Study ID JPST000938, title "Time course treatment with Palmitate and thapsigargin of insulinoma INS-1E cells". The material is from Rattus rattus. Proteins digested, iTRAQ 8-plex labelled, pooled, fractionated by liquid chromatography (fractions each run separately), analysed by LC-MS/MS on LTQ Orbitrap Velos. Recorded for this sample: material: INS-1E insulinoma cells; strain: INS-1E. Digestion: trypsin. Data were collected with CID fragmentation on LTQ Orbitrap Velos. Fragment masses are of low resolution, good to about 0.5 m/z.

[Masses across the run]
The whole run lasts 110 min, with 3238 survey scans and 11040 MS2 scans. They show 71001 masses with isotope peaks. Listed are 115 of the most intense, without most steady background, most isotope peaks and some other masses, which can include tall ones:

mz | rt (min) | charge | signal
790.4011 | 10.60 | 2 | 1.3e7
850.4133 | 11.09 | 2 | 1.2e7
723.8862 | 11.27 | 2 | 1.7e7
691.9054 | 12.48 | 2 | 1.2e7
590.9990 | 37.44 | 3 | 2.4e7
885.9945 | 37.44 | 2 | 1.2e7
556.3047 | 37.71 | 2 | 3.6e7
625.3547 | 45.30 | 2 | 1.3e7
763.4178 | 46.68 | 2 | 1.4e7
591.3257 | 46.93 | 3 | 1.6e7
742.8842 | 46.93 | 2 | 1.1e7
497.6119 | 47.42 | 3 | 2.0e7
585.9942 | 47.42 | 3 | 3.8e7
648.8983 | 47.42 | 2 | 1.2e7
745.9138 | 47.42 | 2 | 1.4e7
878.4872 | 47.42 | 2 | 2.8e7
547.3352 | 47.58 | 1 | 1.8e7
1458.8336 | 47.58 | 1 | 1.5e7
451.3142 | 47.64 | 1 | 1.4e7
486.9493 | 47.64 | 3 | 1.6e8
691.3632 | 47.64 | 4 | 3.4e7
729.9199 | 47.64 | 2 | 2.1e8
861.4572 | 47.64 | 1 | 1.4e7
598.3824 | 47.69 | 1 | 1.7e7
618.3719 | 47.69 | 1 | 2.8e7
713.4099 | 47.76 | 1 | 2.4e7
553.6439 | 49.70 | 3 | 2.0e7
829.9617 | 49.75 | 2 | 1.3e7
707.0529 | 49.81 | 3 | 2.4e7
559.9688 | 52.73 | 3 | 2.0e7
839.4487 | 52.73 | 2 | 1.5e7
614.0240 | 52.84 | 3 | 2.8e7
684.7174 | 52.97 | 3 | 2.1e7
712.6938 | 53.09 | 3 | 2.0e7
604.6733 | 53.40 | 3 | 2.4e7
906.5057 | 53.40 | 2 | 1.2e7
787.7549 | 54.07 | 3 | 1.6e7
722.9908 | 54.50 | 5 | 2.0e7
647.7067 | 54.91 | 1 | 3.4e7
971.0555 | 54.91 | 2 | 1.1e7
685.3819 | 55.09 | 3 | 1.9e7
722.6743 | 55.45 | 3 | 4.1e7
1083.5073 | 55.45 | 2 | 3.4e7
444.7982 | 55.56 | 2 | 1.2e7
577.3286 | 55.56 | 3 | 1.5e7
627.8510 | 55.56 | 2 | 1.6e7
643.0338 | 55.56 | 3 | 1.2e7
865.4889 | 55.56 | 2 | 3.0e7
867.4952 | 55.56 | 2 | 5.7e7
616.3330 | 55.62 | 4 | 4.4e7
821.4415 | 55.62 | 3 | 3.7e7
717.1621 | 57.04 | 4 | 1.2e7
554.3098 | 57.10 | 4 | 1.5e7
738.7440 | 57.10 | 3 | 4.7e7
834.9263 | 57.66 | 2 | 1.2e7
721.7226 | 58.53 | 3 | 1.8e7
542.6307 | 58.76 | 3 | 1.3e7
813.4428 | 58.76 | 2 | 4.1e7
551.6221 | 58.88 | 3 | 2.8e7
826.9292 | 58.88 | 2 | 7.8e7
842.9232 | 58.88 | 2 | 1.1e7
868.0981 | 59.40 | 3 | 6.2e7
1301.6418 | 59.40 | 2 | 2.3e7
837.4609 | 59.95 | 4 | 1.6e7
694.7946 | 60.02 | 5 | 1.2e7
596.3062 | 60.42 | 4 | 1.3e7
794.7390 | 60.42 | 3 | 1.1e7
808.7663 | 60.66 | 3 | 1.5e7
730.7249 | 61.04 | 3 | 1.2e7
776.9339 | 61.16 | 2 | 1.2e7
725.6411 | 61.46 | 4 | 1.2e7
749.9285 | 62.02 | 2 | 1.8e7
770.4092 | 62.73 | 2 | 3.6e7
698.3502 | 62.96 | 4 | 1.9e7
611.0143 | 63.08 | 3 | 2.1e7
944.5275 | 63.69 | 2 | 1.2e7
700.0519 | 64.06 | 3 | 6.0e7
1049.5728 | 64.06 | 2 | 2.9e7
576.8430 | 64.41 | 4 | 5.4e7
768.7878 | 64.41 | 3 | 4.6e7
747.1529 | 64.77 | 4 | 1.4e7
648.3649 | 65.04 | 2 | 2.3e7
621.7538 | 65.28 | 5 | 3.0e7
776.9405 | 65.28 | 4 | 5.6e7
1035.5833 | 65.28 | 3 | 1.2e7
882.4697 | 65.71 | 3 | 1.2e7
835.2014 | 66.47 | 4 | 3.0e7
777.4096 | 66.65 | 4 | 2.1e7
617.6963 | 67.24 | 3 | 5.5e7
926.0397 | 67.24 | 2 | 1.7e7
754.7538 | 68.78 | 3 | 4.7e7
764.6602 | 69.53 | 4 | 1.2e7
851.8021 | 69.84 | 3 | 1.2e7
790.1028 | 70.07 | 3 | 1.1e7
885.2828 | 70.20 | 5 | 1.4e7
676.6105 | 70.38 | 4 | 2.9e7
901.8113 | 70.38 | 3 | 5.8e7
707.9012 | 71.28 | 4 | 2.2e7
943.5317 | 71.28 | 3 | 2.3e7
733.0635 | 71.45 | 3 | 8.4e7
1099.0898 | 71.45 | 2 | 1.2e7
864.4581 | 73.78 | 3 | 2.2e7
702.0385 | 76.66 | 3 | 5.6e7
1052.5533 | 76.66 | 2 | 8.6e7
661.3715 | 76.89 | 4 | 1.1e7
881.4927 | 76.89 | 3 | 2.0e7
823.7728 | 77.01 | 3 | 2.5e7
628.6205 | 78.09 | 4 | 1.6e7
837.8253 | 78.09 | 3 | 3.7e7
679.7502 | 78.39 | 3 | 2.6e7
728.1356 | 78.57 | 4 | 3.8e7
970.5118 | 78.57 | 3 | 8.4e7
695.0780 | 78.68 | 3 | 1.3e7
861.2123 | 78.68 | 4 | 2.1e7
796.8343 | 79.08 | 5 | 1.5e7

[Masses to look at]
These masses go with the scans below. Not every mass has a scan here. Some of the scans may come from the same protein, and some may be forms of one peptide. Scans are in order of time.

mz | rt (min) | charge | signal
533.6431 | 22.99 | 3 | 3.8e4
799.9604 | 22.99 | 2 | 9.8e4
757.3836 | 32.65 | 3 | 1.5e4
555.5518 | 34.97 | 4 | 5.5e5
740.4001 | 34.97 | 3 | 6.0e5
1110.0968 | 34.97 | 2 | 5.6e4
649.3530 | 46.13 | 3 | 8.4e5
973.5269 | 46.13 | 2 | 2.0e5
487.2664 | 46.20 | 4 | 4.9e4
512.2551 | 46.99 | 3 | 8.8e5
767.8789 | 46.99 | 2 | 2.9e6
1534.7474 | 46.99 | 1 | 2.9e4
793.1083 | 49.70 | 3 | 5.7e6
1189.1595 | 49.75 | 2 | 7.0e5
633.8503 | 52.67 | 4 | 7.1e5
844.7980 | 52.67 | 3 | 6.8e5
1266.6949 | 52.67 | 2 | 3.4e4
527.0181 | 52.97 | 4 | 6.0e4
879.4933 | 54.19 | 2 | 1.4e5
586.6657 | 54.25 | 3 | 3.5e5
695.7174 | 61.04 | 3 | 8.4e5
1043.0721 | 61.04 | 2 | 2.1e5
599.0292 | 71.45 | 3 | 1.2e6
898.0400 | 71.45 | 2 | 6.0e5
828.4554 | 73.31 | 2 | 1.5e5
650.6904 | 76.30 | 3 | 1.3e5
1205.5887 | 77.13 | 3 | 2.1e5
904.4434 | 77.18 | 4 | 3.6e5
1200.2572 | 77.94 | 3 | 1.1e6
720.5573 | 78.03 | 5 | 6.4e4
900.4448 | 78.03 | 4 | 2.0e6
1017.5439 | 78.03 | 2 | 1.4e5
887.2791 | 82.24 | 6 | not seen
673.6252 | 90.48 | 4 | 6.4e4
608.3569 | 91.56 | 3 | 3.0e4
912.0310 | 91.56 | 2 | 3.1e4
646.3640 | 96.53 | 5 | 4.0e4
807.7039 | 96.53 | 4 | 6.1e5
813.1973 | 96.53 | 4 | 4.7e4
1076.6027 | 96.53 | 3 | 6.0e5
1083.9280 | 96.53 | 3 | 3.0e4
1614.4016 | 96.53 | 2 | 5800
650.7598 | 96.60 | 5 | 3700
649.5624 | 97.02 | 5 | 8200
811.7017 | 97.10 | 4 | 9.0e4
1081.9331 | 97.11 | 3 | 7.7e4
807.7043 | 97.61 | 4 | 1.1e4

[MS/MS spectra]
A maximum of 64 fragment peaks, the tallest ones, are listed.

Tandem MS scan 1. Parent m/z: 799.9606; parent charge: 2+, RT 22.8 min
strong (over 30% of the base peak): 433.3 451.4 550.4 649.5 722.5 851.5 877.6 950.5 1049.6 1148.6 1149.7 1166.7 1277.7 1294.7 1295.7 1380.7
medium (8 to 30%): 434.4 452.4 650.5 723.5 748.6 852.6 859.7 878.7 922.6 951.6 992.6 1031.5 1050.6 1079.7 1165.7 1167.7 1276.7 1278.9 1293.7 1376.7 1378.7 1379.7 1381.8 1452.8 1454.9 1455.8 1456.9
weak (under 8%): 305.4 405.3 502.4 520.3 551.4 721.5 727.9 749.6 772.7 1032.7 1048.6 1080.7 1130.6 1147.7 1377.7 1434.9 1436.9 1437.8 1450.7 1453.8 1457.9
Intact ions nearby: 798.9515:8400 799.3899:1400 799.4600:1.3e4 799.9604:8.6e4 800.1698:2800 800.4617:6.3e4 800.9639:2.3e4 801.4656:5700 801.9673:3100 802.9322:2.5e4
Labelled peaks:
  451.4 y1 +K(itraq8)
  550.4 y2 +V
  649.5 y3 +V
  748.6 y4 +V
  877.6 y5 +E
  992.6 y6 +D
  1079.7 y7 +S
  1166.7 y8 +S
  433.3 b1 +(itraq8)-Q
  520.3 b2 +S
  722.5 b4 +SD
  851.5 b5 +E
  950.5 b6 +V
  1049.6 b7 +V
  1148.6 b8 +V
  859.7 y5-H2O
  502.4 b2-H2O
  1031.5 b7-H2O
  1130.6 b8-H2O
  405.3 a1
  434.4 b1 isotope
  452.4 y1 isotope
  551.4 y2 isotope
  650.5 y3 isotope
  723.5 b4 isotope
  749.6 y4 isotope
  852.6 b5 isotope
  878.7 y5 isotope
  951.6 b6 isotope
  1050.6 b7 isotope
  1080.7 y7 isotope
  1149.7 b8 isotope
  1167.7 y8 isotope
Top hit: (itraq8)-QSSDEVVVK(itraq8)
Posterior probability: 0.99
Also possible: none

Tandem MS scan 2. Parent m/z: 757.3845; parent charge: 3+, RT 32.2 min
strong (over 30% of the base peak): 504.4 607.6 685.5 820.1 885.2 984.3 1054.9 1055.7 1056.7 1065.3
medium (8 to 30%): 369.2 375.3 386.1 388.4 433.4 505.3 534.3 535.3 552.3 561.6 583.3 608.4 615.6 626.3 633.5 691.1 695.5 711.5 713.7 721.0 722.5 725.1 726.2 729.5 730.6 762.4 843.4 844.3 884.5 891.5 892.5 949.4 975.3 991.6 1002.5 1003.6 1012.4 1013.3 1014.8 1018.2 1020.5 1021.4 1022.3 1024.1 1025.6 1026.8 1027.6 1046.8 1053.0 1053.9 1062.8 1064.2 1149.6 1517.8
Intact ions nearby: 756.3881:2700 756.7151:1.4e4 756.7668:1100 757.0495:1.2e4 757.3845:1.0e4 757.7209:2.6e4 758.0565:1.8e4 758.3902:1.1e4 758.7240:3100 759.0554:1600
Labelled peaks: no ion series assigned
Top hit: unidentified

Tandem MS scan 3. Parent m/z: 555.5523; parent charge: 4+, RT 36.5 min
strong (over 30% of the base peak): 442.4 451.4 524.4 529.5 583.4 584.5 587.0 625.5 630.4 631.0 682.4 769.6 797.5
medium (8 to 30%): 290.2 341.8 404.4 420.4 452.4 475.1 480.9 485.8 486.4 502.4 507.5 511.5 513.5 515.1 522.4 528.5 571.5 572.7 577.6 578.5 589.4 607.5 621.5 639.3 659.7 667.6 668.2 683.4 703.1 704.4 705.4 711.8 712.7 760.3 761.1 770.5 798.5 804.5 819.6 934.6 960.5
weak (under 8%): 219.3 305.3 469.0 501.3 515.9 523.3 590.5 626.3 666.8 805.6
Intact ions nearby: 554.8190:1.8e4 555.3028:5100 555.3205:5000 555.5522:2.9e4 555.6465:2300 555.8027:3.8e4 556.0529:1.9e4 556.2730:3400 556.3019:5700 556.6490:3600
Labelled peaks:
  451.4 y1 +K(itraq8)
  442.4 y2++ +K(itraq8)
  529.5 y4++ +SS
  587.0 y5++ +D
  630.4 y6++ +S
  769.6 y8++ +DY
  420.4 b1 +(itraq8)-D
  583.4 b2 +Y
  682.4 b3 +V
  797.5 b4 +D
  960.5 b5 +Y
  480.9 b5++
  524.4 b6++ +S
  625.5 b8++ +DS
  452.4 y1 isotope
  683.4 b3 isotope
  798.5 b4 isotope
Top hit: (itraq8)-DYVDYSDSSK(itraq8)K(itraq8)
Posterior probability: 0.99
Also possible: none

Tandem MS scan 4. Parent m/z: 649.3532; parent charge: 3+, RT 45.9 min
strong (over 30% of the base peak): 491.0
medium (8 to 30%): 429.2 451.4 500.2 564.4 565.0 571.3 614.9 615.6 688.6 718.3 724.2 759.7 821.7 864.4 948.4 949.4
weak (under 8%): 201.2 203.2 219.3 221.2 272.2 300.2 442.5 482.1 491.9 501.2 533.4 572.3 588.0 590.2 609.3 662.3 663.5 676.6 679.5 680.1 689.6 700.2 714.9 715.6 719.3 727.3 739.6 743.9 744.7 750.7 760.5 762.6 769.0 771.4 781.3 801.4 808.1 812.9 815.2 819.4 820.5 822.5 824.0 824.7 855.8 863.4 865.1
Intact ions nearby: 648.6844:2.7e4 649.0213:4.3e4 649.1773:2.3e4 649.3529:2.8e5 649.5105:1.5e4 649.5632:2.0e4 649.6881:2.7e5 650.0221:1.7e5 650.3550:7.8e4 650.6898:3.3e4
Labelled peaks:
  451.4 y1 +K(itraq8)
  491.0 y3++ +PK(itraq8)
  564.4 y4++ +F
  614.9 y5++ +T
  688.6 y6++ +M(ox)
  724.2 y7++ +A
  759.7 y8++ +A
  824.0 y9++ +E
  300.2 b3 +(ac)-ADA
  429.2 b4 +E
  500.2 b5 +A
  571.3 b6 +A
  718.3 b7 +M(ox)
  819.4 b8 +T
  801.4 b8-H2O
  948.4 b9-H2O
  201.2 a2
  272.2 a3
  501.2 b5 isotope
  572.3 b6 isotope
  719.3 b7 isotope
  949.4 b9-H2O isotope
Top hit: (ac)-ADAEAAM(ox)TFPK(itraq8)K(itraq8)
Posterior probability: 0.99
Also possible: none

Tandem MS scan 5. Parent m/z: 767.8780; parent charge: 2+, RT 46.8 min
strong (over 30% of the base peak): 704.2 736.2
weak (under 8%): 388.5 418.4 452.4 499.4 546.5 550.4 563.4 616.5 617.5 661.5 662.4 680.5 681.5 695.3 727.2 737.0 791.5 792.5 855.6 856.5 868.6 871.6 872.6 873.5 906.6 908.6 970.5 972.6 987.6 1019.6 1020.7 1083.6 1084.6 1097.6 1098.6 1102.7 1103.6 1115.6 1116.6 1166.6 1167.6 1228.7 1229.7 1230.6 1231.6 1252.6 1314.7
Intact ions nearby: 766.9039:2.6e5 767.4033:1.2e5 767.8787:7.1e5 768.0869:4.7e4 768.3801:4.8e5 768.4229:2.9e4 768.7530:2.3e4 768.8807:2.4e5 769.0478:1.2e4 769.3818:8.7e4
Labelled peaks:
  855.6 y6
  1083.6 y8 +LD
  452.4 b1 +(itraq8)-M(ox)
  680.5 b3 +LD
  972.6 b5 +YE
  681.5 b3 isotope
  856.5 y6 isotope
  1084.6 y8 isotope
Top hit: (itraq8)-M(ox)LDYEM(ox)LQR
Posterior probability: 0.90
Also possible: none

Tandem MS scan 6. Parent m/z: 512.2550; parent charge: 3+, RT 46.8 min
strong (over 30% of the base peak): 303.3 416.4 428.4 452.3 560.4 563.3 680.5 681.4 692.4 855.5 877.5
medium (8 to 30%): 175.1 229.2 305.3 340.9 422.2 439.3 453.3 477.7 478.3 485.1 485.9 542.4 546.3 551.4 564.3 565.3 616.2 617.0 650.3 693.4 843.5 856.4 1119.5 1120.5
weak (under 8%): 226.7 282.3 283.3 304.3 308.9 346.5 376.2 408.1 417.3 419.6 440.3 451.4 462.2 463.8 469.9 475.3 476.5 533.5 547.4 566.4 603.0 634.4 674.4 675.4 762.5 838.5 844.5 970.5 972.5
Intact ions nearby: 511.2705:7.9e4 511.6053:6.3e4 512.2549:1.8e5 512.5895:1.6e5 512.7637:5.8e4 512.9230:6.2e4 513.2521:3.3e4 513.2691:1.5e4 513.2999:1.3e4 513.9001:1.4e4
The same neutral mass as scan 5, in a different charge state and at about the same time. Recurring here: scan 5's b1, b3, b5 and y6.
Labelled peaks:
  175.1 y1 +R
  303.3 y2 +Q
  416.4 y3 +L
  563.3 y4 +M(ox)
  282.3 y4++
  692.4 y5 +E
  855.5 y6 +Y
  428.4 y6++
  970.5 y7 +D
  542.4 y8++ +L
  452.3 b1 +(itraq8)-M(ox)
  565.3 b2 +L
  680.5 b3 +D
  340.9 b3++
  843.5 b4 +Y
  422.2 b4++
  972.5 b5 +E
  1119.5 b6 +M(ox)
  560.4 b6++
  617.0 b7++ +L
  546.3 y4-NH3
  674.4 y5-H2O
  675.4 y5-NH3
  838.5 y6-NH3
  551.4 b6-H2O++
  417.3 y3 isotope
  453.3 b1 isotope
  564.3 y4 isotope
  566.4 b2 isotope
  681.4 b3 isotope
  693.4 y5 isotope
  844.5 b4 isotope
  856.4 y6 isotope
  1120.5 b6 isotope
Top hit: (itraq8)-M(ox)LDYEM(ox)LQR
Posterior probability: 0.99
Also possible: none

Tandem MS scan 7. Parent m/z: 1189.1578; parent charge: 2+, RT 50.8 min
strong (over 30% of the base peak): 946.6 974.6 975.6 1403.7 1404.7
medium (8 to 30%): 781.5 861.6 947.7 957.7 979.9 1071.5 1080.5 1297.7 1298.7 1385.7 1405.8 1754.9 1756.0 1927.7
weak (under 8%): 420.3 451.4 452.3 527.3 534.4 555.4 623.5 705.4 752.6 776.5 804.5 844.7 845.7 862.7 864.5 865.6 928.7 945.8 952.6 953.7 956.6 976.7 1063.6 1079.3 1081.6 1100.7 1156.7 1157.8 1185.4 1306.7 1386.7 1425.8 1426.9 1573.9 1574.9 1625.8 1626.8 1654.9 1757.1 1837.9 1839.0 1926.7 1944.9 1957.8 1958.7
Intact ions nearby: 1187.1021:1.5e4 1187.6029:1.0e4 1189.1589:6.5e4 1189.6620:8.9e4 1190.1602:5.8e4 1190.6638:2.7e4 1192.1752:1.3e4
Labelled peaks:
  451.4 y1 +K(itraq8)
  623.5 y3 +TA
  752.6 y4 +E
  952.6 y6 +SL
  1080.5 y7 +Q
  1306.7 y9 +PE
  1403.7 y10 +P
  1573.9 y12 +GI
  979.9 y15++ +REV
  420.3 b1 +(itraq8)-D
  705.4 b3 +RE
  804.5 b4 +V
  861.6 b5 +G
  974.6 b6 +I
  1071.5 b7 +P
  1297.7 b9 +PE
  1425.8 b10 +Q
  1625.8 b12 +SL
  1754.9 b13 +E
  1063.6 y7-NH3
  1385.7 y10-H2O
  1654.9 y13-H2O
  956.6 b6-H2O
  957.7 b6-NH3
  1837.9 b14-H2O
  776.5 a4
  946.6 a6
  862.7 b5 isotope
  975.6 b6 isotope
  1081.6 y7 isotope
  1298.7 b9 isotope
  1404.7 y10 isotope
  1426.9 b10 isotope
  1574.9 y12 isotope
  1626.8 b12 isotope
  1756.0 b13 isotope
Top hit: (itraq8)-DREVGIPPEQSLETAK(itraq8)
Posterior probability: 0.99
Also possible: none

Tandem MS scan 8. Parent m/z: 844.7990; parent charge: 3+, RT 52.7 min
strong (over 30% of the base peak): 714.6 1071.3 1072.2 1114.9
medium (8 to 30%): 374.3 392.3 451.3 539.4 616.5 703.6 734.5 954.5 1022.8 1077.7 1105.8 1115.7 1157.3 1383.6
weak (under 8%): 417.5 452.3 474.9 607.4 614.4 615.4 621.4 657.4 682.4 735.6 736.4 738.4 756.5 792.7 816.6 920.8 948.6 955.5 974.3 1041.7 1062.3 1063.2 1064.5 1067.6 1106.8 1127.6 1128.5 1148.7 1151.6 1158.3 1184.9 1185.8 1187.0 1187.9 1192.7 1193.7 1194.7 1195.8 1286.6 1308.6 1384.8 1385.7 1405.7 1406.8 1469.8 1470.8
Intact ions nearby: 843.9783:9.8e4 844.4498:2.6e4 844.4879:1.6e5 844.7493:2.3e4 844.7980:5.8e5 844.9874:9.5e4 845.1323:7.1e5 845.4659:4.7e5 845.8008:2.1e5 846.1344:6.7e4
Labelled peaks:
  451.3 y1 +K(itraq8)
  607.4 y2 +R
  417.5 y4++ +LI
  948.6 y5 +D
  474.9 y5++
  1077.7 y6 +E
  539.4 y6++
  1192.7 y7 +D
  1405.7 y9 +NV
  703.6 y9++
  974.3 y14++
  1022.8 y15++ +P
  1071.3 y16++ +P
  714.6 y16+++
  392.3 b1 +(itraq8)-S
  657.4 b4 +PPA
  756.5 b5 +V
  1127.6 b8 +QQD
  621.4 b9++ +N
  1041.7 b16++
  954.5 b15-H2O++
  452.3 y1 isotope
  1128.5 b8 isotope
  1406.8 y9 isotope
Top hit: (itraq8)-SPPAVQQDNVDEDLIRK(itraq8)
Posterior probability: 0.99
Also possible: none

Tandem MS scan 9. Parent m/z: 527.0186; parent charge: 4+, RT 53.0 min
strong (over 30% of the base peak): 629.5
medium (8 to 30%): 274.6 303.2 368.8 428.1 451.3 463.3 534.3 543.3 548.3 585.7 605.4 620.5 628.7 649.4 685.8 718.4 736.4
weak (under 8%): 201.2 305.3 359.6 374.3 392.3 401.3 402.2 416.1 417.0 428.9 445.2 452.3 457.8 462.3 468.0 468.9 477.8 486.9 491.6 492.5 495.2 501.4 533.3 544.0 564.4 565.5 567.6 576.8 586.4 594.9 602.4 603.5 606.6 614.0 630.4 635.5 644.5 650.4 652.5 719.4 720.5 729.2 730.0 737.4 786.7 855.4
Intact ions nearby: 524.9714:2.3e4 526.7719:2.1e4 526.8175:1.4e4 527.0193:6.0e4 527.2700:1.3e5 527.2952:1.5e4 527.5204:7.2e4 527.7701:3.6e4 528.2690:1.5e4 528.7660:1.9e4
Labelled peaks: no ion series assigned
Top hit: not identified

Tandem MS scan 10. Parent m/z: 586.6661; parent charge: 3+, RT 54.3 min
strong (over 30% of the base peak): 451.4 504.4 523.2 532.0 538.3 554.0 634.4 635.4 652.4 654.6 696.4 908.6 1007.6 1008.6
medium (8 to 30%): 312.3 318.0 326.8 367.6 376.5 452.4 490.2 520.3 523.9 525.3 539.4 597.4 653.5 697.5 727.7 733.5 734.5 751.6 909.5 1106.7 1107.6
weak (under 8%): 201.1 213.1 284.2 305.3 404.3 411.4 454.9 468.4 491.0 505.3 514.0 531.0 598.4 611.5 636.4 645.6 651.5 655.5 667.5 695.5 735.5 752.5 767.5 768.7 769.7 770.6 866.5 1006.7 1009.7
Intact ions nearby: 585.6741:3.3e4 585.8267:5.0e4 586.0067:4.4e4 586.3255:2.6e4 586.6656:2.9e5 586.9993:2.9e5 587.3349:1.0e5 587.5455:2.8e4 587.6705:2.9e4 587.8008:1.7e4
Labelled peaks:
  451.4 y1 +K(itraq8)
  538.3 y2 +S
  652.4 y3 +N
  326.8 y3++
  751.6 y4 +V
  376.5 y4++
  532.0 y7++ +PDV
  468.4 b1 +(itraq8)-Y
  597.4 b2 +E
  696.4 b3 +V
  908.6 b5 +PD
  454.9 b5++
  1007.6 b6 +V
  504.4 b6++
  1106.7 b7 +V
  554.0 b7++
  654.6 b9++ +NS
  520.3 y2-H2O
  634.4 y3-H2O
  635.4 y3-NH3
  733.5 y4-H2O
  734.5 y4-NH3
  452.4 y1 isotope
  539.4 y2 isotope
  598.4 b2 isotope
  636.4 y3-NH3 isotope
  653.5 y3 isotope
  697.5 b3 isotope
  735.5 y4-NH3 isotope
  752.5 y4 isotope
  909.5 b5 isotope
  1008.6 b6 isotope
  1107.6 b7 isotope
Top hit: (itraq8)-YEVPDVVNSK(itraq8)
Posterior probability: 0.99
Also possible: none

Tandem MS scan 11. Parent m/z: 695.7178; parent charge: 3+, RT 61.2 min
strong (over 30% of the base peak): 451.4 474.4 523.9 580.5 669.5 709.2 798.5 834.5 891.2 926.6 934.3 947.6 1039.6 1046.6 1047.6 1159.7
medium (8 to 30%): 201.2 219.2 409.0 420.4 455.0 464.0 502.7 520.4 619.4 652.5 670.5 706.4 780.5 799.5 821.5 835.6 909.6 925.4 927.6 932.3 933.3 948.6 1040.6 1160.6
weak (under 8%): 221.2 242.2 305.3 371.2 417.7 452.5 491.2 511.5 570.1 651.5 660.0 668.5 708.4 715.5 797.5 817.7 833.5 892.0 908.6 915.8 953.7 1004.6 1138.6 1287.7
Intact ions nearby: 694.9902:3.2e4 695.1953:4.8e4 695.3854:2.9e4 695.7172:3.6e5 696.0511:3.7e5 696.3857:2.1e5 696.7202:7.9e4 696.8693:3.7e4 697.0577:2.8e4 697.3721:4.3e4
Labelled peaks:
  451.4 y1 +K(itraq8)
  669.5 y2 +W(diox)
  798.5 y3 +E
  926.6 y4 +Q
  464.0 y4++
  1039.6 y5 +L
  520.4 y5++
  1138.6 y6 +V
  570.1 y6++
  833.5 y11++
  420.4 b1 +(itraq8)-D
  619.4 b3 +AQ
  706.4 b4 +S
  834.5 b5 +Q
  947.6 b6 +L
  474.4 b6++
  1046.6 b7 +V
  523.9 b7++
  1159.7 b8 +L
  580.5 b8++
  1287.7 b9 +Q
  709.2 b10++ +E
  651.5 y2-H2O
  652.5 y2-NH3
  780.5 y3-H2O
  908.6 y4-H2O
  452.5 y1 isotope
  670.5 y2 isotope
  799.5 y3 isotope
  835.6 b5 isotope
  927.6 y4 isotope
  948.6 b6 isotope
  1040.6 y5 isotope
  1047.6 b7 isotope
  1160.6 b8 isotope
Top hit: (itraq8)-DAQSQLVLQEW(diox)K(itraq8)
Posterior probability: 0.90
Also possible: none

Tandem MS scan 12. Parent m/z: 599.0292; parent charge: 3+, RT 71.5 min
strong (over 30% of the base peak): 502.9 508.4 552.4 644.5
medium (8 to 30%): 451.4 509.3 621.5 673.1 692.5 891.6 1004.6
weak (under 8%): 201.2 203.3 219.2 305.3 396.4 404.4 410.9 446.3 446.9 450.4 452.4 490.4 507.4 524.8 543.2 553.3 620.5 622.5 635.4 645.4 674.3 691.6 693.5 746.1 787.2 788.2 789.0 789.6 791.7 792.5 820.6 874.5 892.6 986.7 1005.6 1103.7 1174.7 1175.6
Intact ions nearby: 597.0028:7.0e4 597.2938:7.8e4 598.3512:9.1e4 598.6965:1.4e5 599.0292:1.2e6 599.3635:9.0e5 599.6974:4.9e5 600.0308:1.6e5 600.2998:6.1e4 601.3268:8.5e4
Labelled peaks:
  451.4 y1 +K(itraq8)
  508.4 y2 +G
  621.5 y3 +I
  692.5 y4 +A
  791.7 y5 +V
  891.6 b6
  1004.6 b7 +L
  502.9 b7++
  552.4 b8++ +V
  1174.7 b9 +A
  644.5 b10++ +I
  673.1 b11++ +G
  452.4 y1 isotope
  509.3 y2 isotope
  622.5 y3 isotope
  693.5 y4 isotope
  892.6 b6 isotope
  1005.6 b7 isotope
  1175.6 b9 isotope
Top hit: (itraq8)-GTDLEALVAIGK(itraq8)
Posterior probability: 0.99
Also possible: none

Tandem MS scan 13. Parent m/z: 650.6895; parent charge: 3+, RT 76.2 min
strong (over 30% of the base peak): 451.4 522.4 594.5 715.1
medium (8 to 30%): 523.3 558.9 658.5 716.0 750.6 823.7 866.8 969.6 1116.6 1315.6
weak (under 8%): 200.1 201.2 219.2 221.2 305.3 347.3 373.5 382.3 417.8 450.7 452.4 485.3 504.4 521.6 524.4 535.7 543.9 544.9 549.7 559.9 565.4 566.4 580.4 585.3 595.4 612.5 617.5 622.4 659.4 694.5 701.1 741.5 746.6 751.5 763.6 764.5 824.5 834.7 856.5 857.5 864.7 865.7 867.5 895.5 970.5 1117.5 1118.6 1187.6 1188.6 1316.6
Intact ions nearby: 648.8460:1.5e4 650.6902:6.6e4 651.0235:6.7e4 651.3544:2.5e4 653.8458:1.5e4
Labelled peaks:
  451.4 y1 +K(itraq8)
  522.4 y2 +A
  763.6 y4 +QI
  834.7 y5 +A
  856.5 b4
  969.6 b5 +L
  485.3 b5++
  1116.6 b6 +F
  558.9 b6++
  1187.6 b7 +A
  594.5 b7++
  1315.6 b8 +Q
  658.5 b8++
  715.1 b9++ +I
  750.6 b10++ +A
  523.3 y2 isotope
  764.5 y4 isotope
  857.5 b4 isotope
  970.5 b5 isotope
  1117.5 b6 isotope
  1188.6 b7 isotope
  1316.6 b8 isotope
Top hit: (itraq8)-FC(cam)EDLFAQIAK(itraq8)
Posterior probability: 0.99
Also possible: none

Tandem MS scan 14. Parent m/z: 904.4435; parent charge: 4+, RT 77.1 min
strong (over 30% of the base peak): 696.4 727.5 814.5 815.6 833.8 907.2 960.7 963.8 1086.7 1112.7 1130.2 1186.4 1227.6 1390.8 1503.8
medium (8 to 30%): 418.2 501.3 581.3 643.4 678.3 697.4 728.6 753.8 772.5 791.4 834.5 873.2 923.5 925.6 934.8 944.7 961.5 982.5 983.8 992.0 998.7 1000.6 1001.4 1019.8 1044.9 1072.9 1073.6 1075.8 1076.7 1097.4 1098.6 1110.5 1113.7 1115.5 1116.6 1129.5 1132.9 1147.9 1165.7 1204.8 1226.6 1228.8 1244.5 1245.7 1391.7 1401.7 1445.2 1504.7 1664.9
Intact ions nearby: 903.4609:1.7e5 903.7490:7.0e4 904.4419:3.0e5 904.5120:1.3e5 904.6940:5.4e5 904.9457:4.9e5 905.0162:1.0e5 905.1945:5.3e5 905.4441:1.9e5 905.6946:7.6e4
Labelled peaks:
  501.3 y5
  727.5 y7 +PE
  814.5 y8 +S
  1000.6 y10 +GE
  1115.5 y11 +D
  1244.5 y12 +E
  1204.8 y22++
  833.8 b4
  960.7 b13++
  1044.9 b15++ +PA
  1186.4 b18++ +GLI
  925.6 y9-H2O
  982.5 y10-H2O
  1226.6 y12-H2O
  1227.6 y12-NH3
  1076.7 b6-NH3
  728.6 y7 isotope
  815.6 y8 isotope
  1001.4 y10 isotope
  1116.6 y11 isotope
  1228.8 y12-NH3 isotope
Top hit: (itraq8)-QFRPP(ox)M(ox)GGYC(cam)LEFPAGLIEDGESPEAAALR
Posterior probability: 0.15
Also possible: (itraq8)-QFRP(ox)PM(ox)GGYC(cam)LEFPAGLIEDGESPEAAALR 0.15
Too few site-determining ions to place the modification firmly.

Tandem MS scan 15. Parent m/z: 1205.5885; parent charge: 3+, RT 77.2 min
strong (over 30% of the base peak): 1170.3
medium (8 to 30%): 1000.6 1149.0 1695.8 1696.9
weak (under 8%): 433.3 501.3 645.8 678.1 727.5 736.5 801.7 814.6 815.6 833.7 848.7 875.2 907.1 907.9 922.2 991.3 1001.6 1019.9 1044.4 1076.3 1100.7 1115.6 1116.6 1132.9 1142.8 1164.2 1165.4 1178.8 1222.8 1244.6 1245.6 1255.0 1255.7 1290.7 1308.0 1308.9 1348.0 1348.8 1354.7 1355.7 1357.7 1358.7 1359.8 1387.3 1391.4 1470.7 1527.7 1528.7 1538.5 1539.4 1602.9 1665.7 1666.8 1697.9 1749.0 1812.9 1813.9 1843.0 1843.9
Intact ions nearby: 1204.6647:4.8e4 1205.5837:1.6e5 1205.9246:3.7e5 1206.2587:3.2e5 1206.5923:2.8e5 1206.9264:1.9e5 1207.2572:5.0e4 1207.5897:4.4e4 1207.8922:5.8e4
Labelled peaks: no ion series assigned
Top hit: not identified

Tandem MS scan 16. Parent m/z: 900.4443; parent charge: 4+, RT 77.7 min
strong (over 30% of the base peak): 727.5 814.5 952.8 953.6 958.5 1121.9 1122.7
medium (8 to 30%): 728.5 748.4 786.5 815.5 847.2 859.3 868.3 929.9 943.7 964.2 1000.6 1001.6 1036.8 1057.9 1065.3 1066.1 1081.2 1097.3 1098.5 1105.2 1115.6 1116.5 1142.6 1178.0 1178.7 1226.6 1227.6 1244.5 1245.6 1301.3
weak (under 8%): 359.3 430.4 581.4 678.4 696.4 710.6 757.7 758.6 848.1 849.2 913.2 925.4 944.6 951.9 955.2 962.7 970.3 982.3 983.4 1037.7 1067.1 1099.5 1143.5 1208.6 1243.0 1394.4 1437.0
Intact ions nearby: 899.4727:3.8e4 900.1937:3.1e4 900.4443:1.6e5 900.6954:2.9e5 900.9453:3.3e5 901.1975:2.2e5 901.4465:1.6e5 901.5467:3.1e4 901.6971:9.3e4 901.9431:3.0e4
Labelled peaks:
  359.3 y3 +ALR
  430.4 y4 +A
  727.5 y7 +PEA
  814.5 y8 +S
  1000.6 y10 +GE
  1115.6 y11 +D
  1244.5 y12 +E
  952.8 b13++
  1036.8 b15++ +PA
  1065.3 b16++ +G
  1121.9 b17++ +L
  1178.0 b18++ +I
  1437.0 b23++
  925.4 y9-H2O
  1098.5 y11-NH3
  1226.6 y12-H2O
  913.2 y18-H2O++
  943.7 y9 or b13-H2O++
  728.5 y7 isotope
  1001.6 y10 isotope
  1099.5 y11-NH3 isotope
  1116.5 y11 isotope
Top hit: (itraq8)-QFRPPM(ox)GGYC(cam)LEFPAGLIEDGESPEAAALR
Posterior probability: 0.90
Also possible: none

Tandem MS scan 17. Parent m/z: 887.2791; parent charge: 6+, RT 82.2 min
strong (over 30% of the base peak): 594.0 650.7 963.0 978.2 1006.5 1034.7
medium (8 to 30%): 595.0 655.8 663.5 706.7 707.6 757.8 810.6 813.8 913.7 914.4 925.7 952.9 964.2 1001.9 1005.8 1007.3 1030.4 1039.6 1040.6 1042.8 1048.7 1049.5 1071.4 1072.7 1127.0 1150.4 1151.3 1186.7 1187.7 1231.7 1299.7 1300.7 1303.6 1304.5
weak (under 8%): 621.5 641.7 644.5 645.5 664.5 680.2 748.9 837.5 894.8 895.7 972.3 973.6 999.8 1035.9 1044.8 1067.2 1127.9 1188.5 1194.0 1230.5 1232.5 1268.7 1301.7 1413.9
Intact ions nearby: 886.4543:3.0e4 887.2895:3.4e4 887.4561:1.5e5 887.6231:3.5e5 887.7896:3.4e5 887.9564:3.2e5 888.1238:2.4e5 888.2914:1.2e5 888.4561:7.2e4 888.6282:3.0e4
Labelled peaks: no ion series assigned
Top hit: unknown

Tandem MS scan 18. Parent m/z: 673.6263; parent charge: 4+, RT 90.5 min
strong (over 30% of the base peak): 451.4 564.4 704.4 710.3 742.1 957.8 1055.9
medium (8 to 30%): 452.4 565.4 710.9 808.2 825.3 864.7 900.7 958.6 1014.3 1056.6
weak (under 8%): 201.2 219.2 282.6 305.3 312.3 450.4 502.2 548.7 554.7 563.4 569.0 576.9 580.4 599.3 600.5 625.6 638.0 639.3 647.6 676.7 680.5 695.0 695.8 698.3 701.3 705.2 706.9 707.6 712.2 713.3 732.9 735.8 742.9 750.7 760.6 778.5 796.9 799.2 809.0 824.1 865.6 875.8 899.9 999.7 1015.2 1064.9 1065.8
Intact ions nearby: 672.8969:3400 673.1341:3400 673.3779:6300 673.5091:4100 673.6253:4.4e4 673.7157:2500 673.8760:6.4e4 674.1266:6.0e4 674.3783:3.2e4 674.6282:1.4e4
Labelled peaks:
  451.4 y1 +K(itraq8)
  564.4 y2 +L
  999.7 b6
  569.0 b7++ +H
  706.9 b9++ +IY
  808.2 b11++ +SD
  864.7 b12++ +L
  899.9 b13++ +A
  957.8 b14++ +D
  1014.3 b15++ +L
  647.6 y3-H2O
  760.6 y4-H2O
  1055.9 b16-H2O++
  452.4 y1 isotope
  565.4 y2 isotope
Top hit: (itraq8)-VLYFGDHIYSDLADLTLK(itraq8)
Posterior probability: 0.99
Also possible: none

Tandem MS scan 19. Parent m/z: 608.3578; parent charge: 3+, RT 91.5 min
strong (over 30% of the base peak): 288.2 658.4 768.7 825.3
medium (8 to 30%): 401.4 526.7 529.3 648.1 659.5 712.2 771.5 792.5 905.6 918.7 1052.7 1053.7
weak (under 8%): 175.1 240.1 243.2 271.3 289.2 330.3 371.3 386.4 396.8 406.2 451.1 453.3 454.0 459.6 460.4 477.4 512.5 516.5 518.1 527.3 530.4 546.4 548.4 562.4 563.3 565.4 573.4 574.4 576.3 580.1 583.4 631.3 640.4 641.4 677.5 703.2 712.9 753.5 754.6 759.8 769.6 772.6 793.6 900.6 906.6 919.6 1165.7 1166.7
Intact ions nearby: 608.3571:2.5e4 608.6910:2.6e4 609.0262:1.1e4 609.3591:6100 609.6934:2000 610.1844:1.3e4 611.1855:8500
Labelled peaks:
  175.1 y1 +R
  288.2 y2 +L
  401.4 y3 +L
  529.3 y4 +Q
  658.4 y5 +E
  771.5 y6 +L
  386.4 y6++
  918.7 y7 +F
  406.2 b1 +(itraq8)-T
  477.4 b2 +A
  677.5 b4 +LS
  792.5 b5 +D
  905.6 b6 +L
  453.3 b6++
  1052.7 b7 +F
  526.7 b7++
  1165.7 b8 +L
  583.4 b8++
  648.1 b9++ +E
  712.2 b10++ +Q
  768.7 b11++ +L
  825.3 b12++ +L
  641.4 y5-NH3
  754.6 y6-NH3
  900.6 y7-H2O
  530.4 y4 isotope
  772.6 y6 isotope
  793.6 b5 isotope
  906.6 b6 isotope
  919.6 y7 isotope
  1053.7 b7 isotope
  1166.7 b8 isotope
Top hit: (itraq8)-TALSDLFLEQLLR
Posterior probability: 0.99
Also possible: none

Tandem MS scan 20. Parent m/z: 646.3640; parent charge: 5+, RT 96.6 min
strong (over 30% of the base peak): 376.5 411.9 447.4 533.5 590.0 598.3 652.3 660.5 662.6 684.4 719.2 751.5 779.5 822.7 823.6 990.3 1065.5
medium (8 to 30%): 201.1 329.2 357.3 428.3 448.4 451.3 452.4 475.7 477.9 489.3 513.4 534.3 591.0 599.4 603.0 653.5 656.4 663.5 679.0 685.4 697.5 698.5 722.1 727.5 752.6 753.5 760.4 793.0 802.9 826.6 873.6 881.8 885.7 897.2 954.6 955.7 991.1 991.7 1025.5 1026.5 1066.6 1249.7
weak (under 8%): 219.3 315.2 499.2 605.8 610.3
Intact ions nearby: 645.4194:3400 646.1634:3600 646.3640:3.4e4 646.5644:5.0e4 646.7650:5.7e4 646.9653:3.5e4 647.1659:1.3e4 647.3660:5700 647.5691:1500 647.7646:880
Labelled peaks:
  451.3 y1 +K(itraq8)
  598.3 y2 +M(ox)
  697.5 y3 +V
  826.6 y4 +E
  954.6 y5 +Q
  477.9 y5++
  1025.5 y6 +A
  513.4 y6++
  605.8 y8++ +LA
  662.6 y10++ +GG
  719.2 y11++ +I
  990.3 y16++
  489.3 b2 +(itraq8)-LA
  652.3 b3 +Y
  751.5 b4 +V
  376.5 b4++
  822.7 b5 +A
  447.4 b6++ +A
  1065.5 b8 +GD
  533.5 b8++
  590.0 b9++ +L
  1249.7 b10 +A
  452.4 y1 isotope
  599.4 y2 isotope
  653.5 b3 isotope
  698.5 y3 isotope
  752.6 b4 isotope
  955.7 y5 isotope
Top hit: (itraq8)-LAYVAAGDLAPINAFIGGLAAQEVM(ox)K(itraq8)
Posterior probability: 0.99
Also possible: none

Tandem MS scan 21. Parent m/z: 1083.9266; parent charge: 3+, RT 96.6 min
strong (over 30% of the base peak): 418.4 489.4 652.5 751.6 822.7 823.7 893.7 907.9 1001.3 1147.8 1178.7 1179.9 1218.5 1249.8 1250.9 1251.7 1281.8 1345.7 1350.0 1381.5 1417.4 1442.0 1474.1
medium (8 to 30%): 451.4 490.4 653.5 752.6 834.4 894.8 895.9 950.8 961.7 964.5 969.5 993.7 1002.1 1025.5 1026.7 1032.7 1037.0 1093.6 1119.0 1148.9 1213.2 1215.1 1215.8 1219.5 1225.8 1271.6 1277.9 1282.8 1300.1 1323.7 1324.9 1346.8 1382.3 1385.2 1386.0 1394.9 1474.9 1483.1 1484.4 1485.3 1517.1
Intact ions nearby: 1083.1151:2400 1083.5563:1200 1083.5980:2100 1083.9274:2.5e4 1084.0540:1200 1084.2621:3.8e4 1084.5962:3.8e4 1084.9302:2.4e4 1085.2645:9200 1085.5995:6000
Relative to scan 20, this peptide measures about 21.97 Da heavier. Shared peaks include that scan's b2, b3, b4, b5, b10 and y1.
Labelled peaks:
  451.4 y1 +K(itraq8)
  1345.7 y10
  1037.0 y17++
  1215.1 y21++
  1300.1 y23++ +VA
  1381.5 y24++ +Y
  418.4 b1 +(itraq8)-L
  489.4 b2 +A
  652.5 b3 +Y
  751.6 b4 +V
  822.7 b5 +A
  893.7 b6 +A
  950.8 b7 +G
  1178.7 b9 +DL
  1249.8 b10 +A
  1442.0 b12-H2O
  1001.3 y16++ or b18-H2O++
  490.4 b2 isotope
  653.5 b3 isotope
  752.6 b4 isotope
  823.7 b5 isotope
  894.8 b6 isotope
Top hit: (itraq8)-LAYVAAGDLAPINAFIGGLAAQEVM(ox)K(itraq8) plus a sodium ion in place of a proton (+21.982 Da), site not determined
Posterior probability: 0.90
Also possible: none

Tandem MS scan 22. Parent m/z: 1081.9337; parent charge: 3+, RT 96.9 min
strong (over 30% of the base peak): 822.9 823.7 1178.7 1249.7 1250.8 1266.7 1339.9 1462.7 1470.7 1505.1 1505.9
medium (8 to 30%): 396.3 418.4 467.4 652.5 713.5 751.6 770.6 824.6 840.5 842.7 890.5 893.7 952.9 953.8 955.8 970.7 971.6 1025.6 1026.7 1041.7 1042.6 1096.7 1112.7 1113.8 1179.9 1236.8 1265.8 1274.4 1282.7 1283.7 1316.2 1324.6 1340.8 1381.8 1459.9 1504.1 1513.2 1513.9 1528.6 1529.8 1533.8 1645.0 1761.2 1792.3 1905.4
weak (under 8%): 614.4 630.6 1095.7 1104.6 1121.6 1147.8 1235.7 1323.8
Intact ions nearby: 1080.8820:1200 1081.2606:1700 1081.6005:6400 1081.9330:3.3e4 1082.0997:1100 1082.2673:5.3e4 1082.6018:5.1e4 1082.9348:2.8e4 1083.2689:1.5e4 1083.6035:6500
Against scan 20, the neutral mass is about 16.00 Da heavier. The peaks in common include that scan's b3, b4 and b10. Shifted by that mass: that scan's y2 to 614.4, y3 to 713.5, y4 to 842.7, y5 to 970.7, y6 to 1041.7.
Labelled peaks:
  614.4 y2 +M(diox)K(itraq8)
  713.5 y3 +V
  842.7 y4 +E
  970.7 y5 +Q
  1041.7 y6 +A
  1112.7 y7 +A
  1282.7 y9 +GL
  1339.9 y10 +G
  1147.8 y19++
  418.4 b1 +(itraq8)-L
  652.5 b3 +AY
  751.6 b4 +V
  893.7 b6 +AA
  1178.7 b9 +GDL
  1249.7 b10 +A
  1459.9 b12 +PI
  1645.0 b14 +NA
  1792.3 b15 +F
  1905.4 b16 +I
  1316.2 b24++
  1095.7 y7-NH3
  1265.8 y9-NH3
  822.9 b14++ or b5
  971.6 y5 isotope
  1042.6 y6 isotope
  1113.8 y7 isotope
  1179.9 b9 isotope
  1250.8 b10 isotope
  1283.7 y9 isotope
  1340.8 y10 isotope
Top hit: (itraq8)-LAYVAAGDLAPINAFIGGLAAQEVM(diox)K(itraq8)
Posterior probability: 0.90
Also possible: none

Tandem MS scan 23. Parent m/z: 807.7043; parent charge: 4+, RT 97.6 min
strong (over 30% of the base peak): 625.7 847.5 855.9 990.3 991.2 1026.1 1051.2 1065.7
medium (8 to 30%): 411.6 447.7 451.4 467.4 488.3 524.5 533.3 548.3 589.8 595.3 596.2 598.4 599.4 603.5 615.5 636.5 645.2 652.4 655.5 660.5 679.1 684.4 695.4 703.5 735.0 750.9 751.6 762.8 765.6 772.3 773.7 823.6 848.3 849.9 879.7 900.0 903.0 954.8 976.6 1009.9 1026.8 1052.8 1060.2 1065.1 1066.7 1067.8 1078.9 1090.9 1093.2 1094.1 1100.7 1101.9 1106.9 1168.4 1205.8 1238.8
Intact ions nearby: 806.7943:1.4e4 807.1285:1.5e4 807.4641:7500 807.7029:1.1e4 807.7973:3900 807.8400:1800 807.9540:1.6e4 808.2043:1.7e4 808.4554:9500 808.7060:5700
The same neutral mass as scan 20, in a different charge state. The peaks in common include that scan's b3, b4, b8, y1, y2, y5 and y16++.
Labelled peaks:
  451.4 y1 +K(itraq8)
  598.4 y2 +M(ox)
  954.8 y5 +QEV
  990.3 y16++
  1168.4 y20++
  652.4 b3 +(itraq8)-LAY
  751.6 b4 +V
  1065.7 b8
  625.7 b10++ +LA
Top hit: (itraq8)-LAYVAAGDLAPINAFIGGLAAQEVM(ox)K(itraq8)
Posterior probability: 0.90
Also possible: none

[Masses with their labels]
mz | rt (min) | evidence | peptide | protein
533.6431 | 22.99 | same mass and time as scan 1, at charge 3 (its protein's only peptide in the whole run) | (itraq8)-QSSDEVVVK(itraq8) | Usp19 (rests on one peptide)
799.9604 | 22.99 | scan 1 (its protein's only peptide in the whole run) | (itraq8)-QSSDEVVVK(itraq8) | Usp19 (rests on one peptide)
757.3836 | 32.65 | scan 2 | no label | -
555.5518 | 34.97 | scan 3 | (itraq8)-DYVDYSDSSK(itraq8)K(itraq8) | Dkc1
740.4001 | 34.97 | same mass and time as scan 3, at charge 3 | (itraq8)-DYVDYSDSSK(itraq8)K(itraq8) | Dkc1
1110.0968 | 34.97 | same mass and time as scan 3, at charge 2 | (itraq8)-DYVDYSDSSK(itraq8)K(itraq8) | Dkc1
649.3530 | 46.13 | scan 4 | (ac)-ADAEAAM(ox)TFPK(itraq8)K(itraq8) | Dkc1
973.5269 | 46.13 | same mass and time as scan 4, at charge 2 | (ac)-ADAEAAM(ox)TFPK(itraq8)K(itraq8) | Dkc1
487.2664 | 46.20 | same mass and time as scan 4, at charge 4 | (ac)-ADAEAAM(ox)TFPK(itraq8)K(itraq8) | Dkc1
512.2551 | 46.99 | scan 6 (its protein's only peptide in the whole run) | (itraq8)-M(ox)LDYEM(ox)LQR | Clip2 (rests on one peptide)
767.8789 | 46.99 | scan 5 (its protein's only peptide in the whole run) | (itraq8)-M(ox)LDYEM(ox)LQR | Clip2 (rests on one peptide)
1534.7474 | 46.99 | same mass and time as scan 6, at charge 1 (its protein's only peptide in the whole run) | (itraq8)-M(ox)LDYEM(ox)LQR | Clip2 (rests on one peptide)
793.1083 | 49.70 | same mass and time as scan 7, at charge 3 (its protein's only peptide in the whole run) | (itraq8)-DREVGIPPEQSLETAK(itraq8) | Actr3 (rests on one peptide)
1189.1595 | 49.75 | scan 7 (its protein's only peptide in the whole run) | (itraq8)-DREVGIPPEQSLETAK(itraq8) | Actr3 (rests on one peptide)
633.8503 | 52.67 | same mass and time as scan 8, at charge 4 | (itraq8)-SPPAVQQDNVDEDLIRK(itraq8) | Uba1
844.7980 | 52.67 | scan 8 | (itraq8)-SPPAVQQDNVDEDLIRK(itraq8) | Uba1
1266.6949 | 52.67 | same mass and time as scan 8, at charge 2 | (itraq8)-SPPAVQQDNVDEDLIRK(itraq8) | Uba1
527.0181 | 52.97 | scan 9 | no label | -
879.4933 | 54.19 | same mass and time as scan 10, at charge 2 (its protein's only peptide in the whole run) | (itraq8)-YEVPDVVNSK(itraq8) | Ganc (rests on one peptide)
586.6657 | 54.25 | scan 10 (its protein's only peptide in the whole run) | (itraq8)-YEVPDVVNSK(itraq8) | Ganc (rests on one peptide)
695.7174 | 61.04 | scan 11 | (itraq8)-DAQSQLVLQEW(diox)K(itraq8) | Nt5dc3
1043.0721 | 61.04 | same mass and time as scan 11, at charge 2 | (itraq8)-DAQSQLVLQEW(diox)K(itraq8) | Nt5dc3
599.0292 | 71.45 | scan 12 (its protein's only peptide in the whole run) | (itraq8)-GTDLEALVAIGK(itraq8) | Nbas (rests on one peptide)
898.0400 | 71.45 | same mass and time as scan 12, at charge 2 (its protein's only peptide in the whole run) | (itraq8)-GTDLEALVAIGK(itraq8) | Nbas (rests on one peptide)
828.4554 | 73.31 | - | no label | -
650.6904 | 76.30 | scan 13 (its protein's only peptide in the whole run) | (itraq8)-FC(cam)EDLFAQIAK(itraq8) | Kif14 (rests on one peptide)
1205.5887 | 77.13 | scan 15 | no label | -
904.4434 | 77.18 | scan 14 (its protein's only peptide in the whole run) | (itraq8)-QFRPP(ox)M(ox)GGYC(cam)LEFPAGLIEDGESPEAAALR (only a guess) | Nudt5, if the peptide is right (rests on one peptide)
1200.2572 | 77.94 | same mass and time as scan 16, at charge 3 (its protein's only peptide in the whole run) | (itraq8)-QFRPPM(ox)GGYC(cam)LEFPAGLIEDGESPEAAALR | Nudt5 (rests on one peptide)
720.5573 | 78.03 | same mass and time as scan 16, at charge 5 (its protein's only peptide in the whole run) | (itraq8)-QFRPPM(ox)GGYC(cam)LEFPAGLIEDGESPEAAALR | Nudt5 (rests on one peptide)
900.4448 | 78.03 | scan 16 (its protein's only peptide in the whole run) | (itraq8)-QFRPPM(ox)GGYC(cam)LEFPAGLIEDGESPEAAALR | Nudt5 (rests on one peptide)
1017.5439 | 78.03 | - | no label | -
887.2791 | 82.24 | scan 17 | no label | -
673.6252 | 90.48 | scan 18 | (itraq8)-VLYFGDHIYSDLADLTLK(itraq8) | Nt5dc3
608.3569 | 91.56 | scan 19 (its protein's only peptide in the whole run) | (itraq8)-TALSDLFLEQLLR | Mpp1 (rests on one peptide)
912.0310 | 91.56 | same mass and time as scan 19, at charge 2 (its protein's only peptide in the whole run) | (itraq8)-TALSDLFLEQLLR | Mpp1 (rests on one peptide)
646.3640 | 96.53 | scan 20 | (itraq8)-LAYVAAGDLAPINAFIGGLAAQEVM(ox)K(itraq8) | Uba1
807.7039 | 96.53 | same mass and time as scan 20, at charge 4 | (itraq8)-LAYVAAGDLAPINAFIGGLAAQEVM(ox)K(itraq8) | Uba1
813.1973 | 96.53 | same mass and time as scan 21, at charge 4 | (itraq8)-LAYVAAGDLAPINAFIGGLAAQEVM(ox)K(itraq8), carrying a sodium ion in place of a proton (+21.982 Da) at an undetermined site | Uba1
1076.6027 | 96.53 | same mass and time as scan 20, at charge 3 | (itraq8)-LAYVAAGDLAPINAFIGGLAAQEVM(ox)K(itraq8) | Uba1
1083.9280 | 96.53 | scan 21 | (itraq8)-LAYVAAGDLAPINAFIGGLAAQEVM(ox)K(itraq8) and a sodium ion in place of a proton (+21.982 Da), position not fixed by the fragments | Uba1
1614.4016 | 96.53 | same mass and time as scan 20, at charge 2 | (itraq8)-LAYVAAGDLAPINAFIGGLAAQEVM(ox)K(itraq8) | Uba1
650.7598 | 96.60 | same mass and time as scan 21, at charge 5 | (itraq8)-LAYVAAGDLAPINAFIGGLAAQEVM(ox)K(itraq8) + a sodium ion in place of a proton (+21.982 Da) (site open) | Uba1
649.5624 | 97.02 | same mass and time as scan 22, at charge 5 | (itraq8)-LAYVAAGDLAPINAFIGGLAAQEVM(diox)K(itraq8) | Uba1
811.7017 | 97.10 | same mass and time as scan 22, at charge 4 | (itraq8)-LAYVAAGDLAPINAFIGGLAAQEVM(diox)K(itraq8) | Uba1
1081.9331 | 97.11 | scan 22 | (itraq8)-LAYVAAGDLAPINAFIGGLAAQEVM(diox)K(itraq8) | Uba1
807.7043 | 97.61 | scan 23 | (itraq8)-LAYVAAGDLAPINAFIGGLAAQEVM(ox)K(itraq8) | Uba1

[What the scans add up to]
- Scans 3 and 4: 2 peptides of H/ACA ribonucleoprotein complex subunit DKC1 (Dkc1, P40615, Rattus norvegicus). These scans cover residues 2-13 and 416-426 of its 509 residues.
- Scans 8, 20, 21, 22 and 23: 2 peptides of Ubiquitin-like modifier-activating enzyme 1 (Uba1, Q5U300, Rattus norvegicus). These scans cover residues 369-411 of its 1058 residues.
- Scans 11 and 18: 2 peptides of 5'-nucleotidase domain containing 3 (Nt5dc3, D3ZAI6, Rattus norvegicus). These scans cover residues 382-399 and 445-456 of its 546 residues.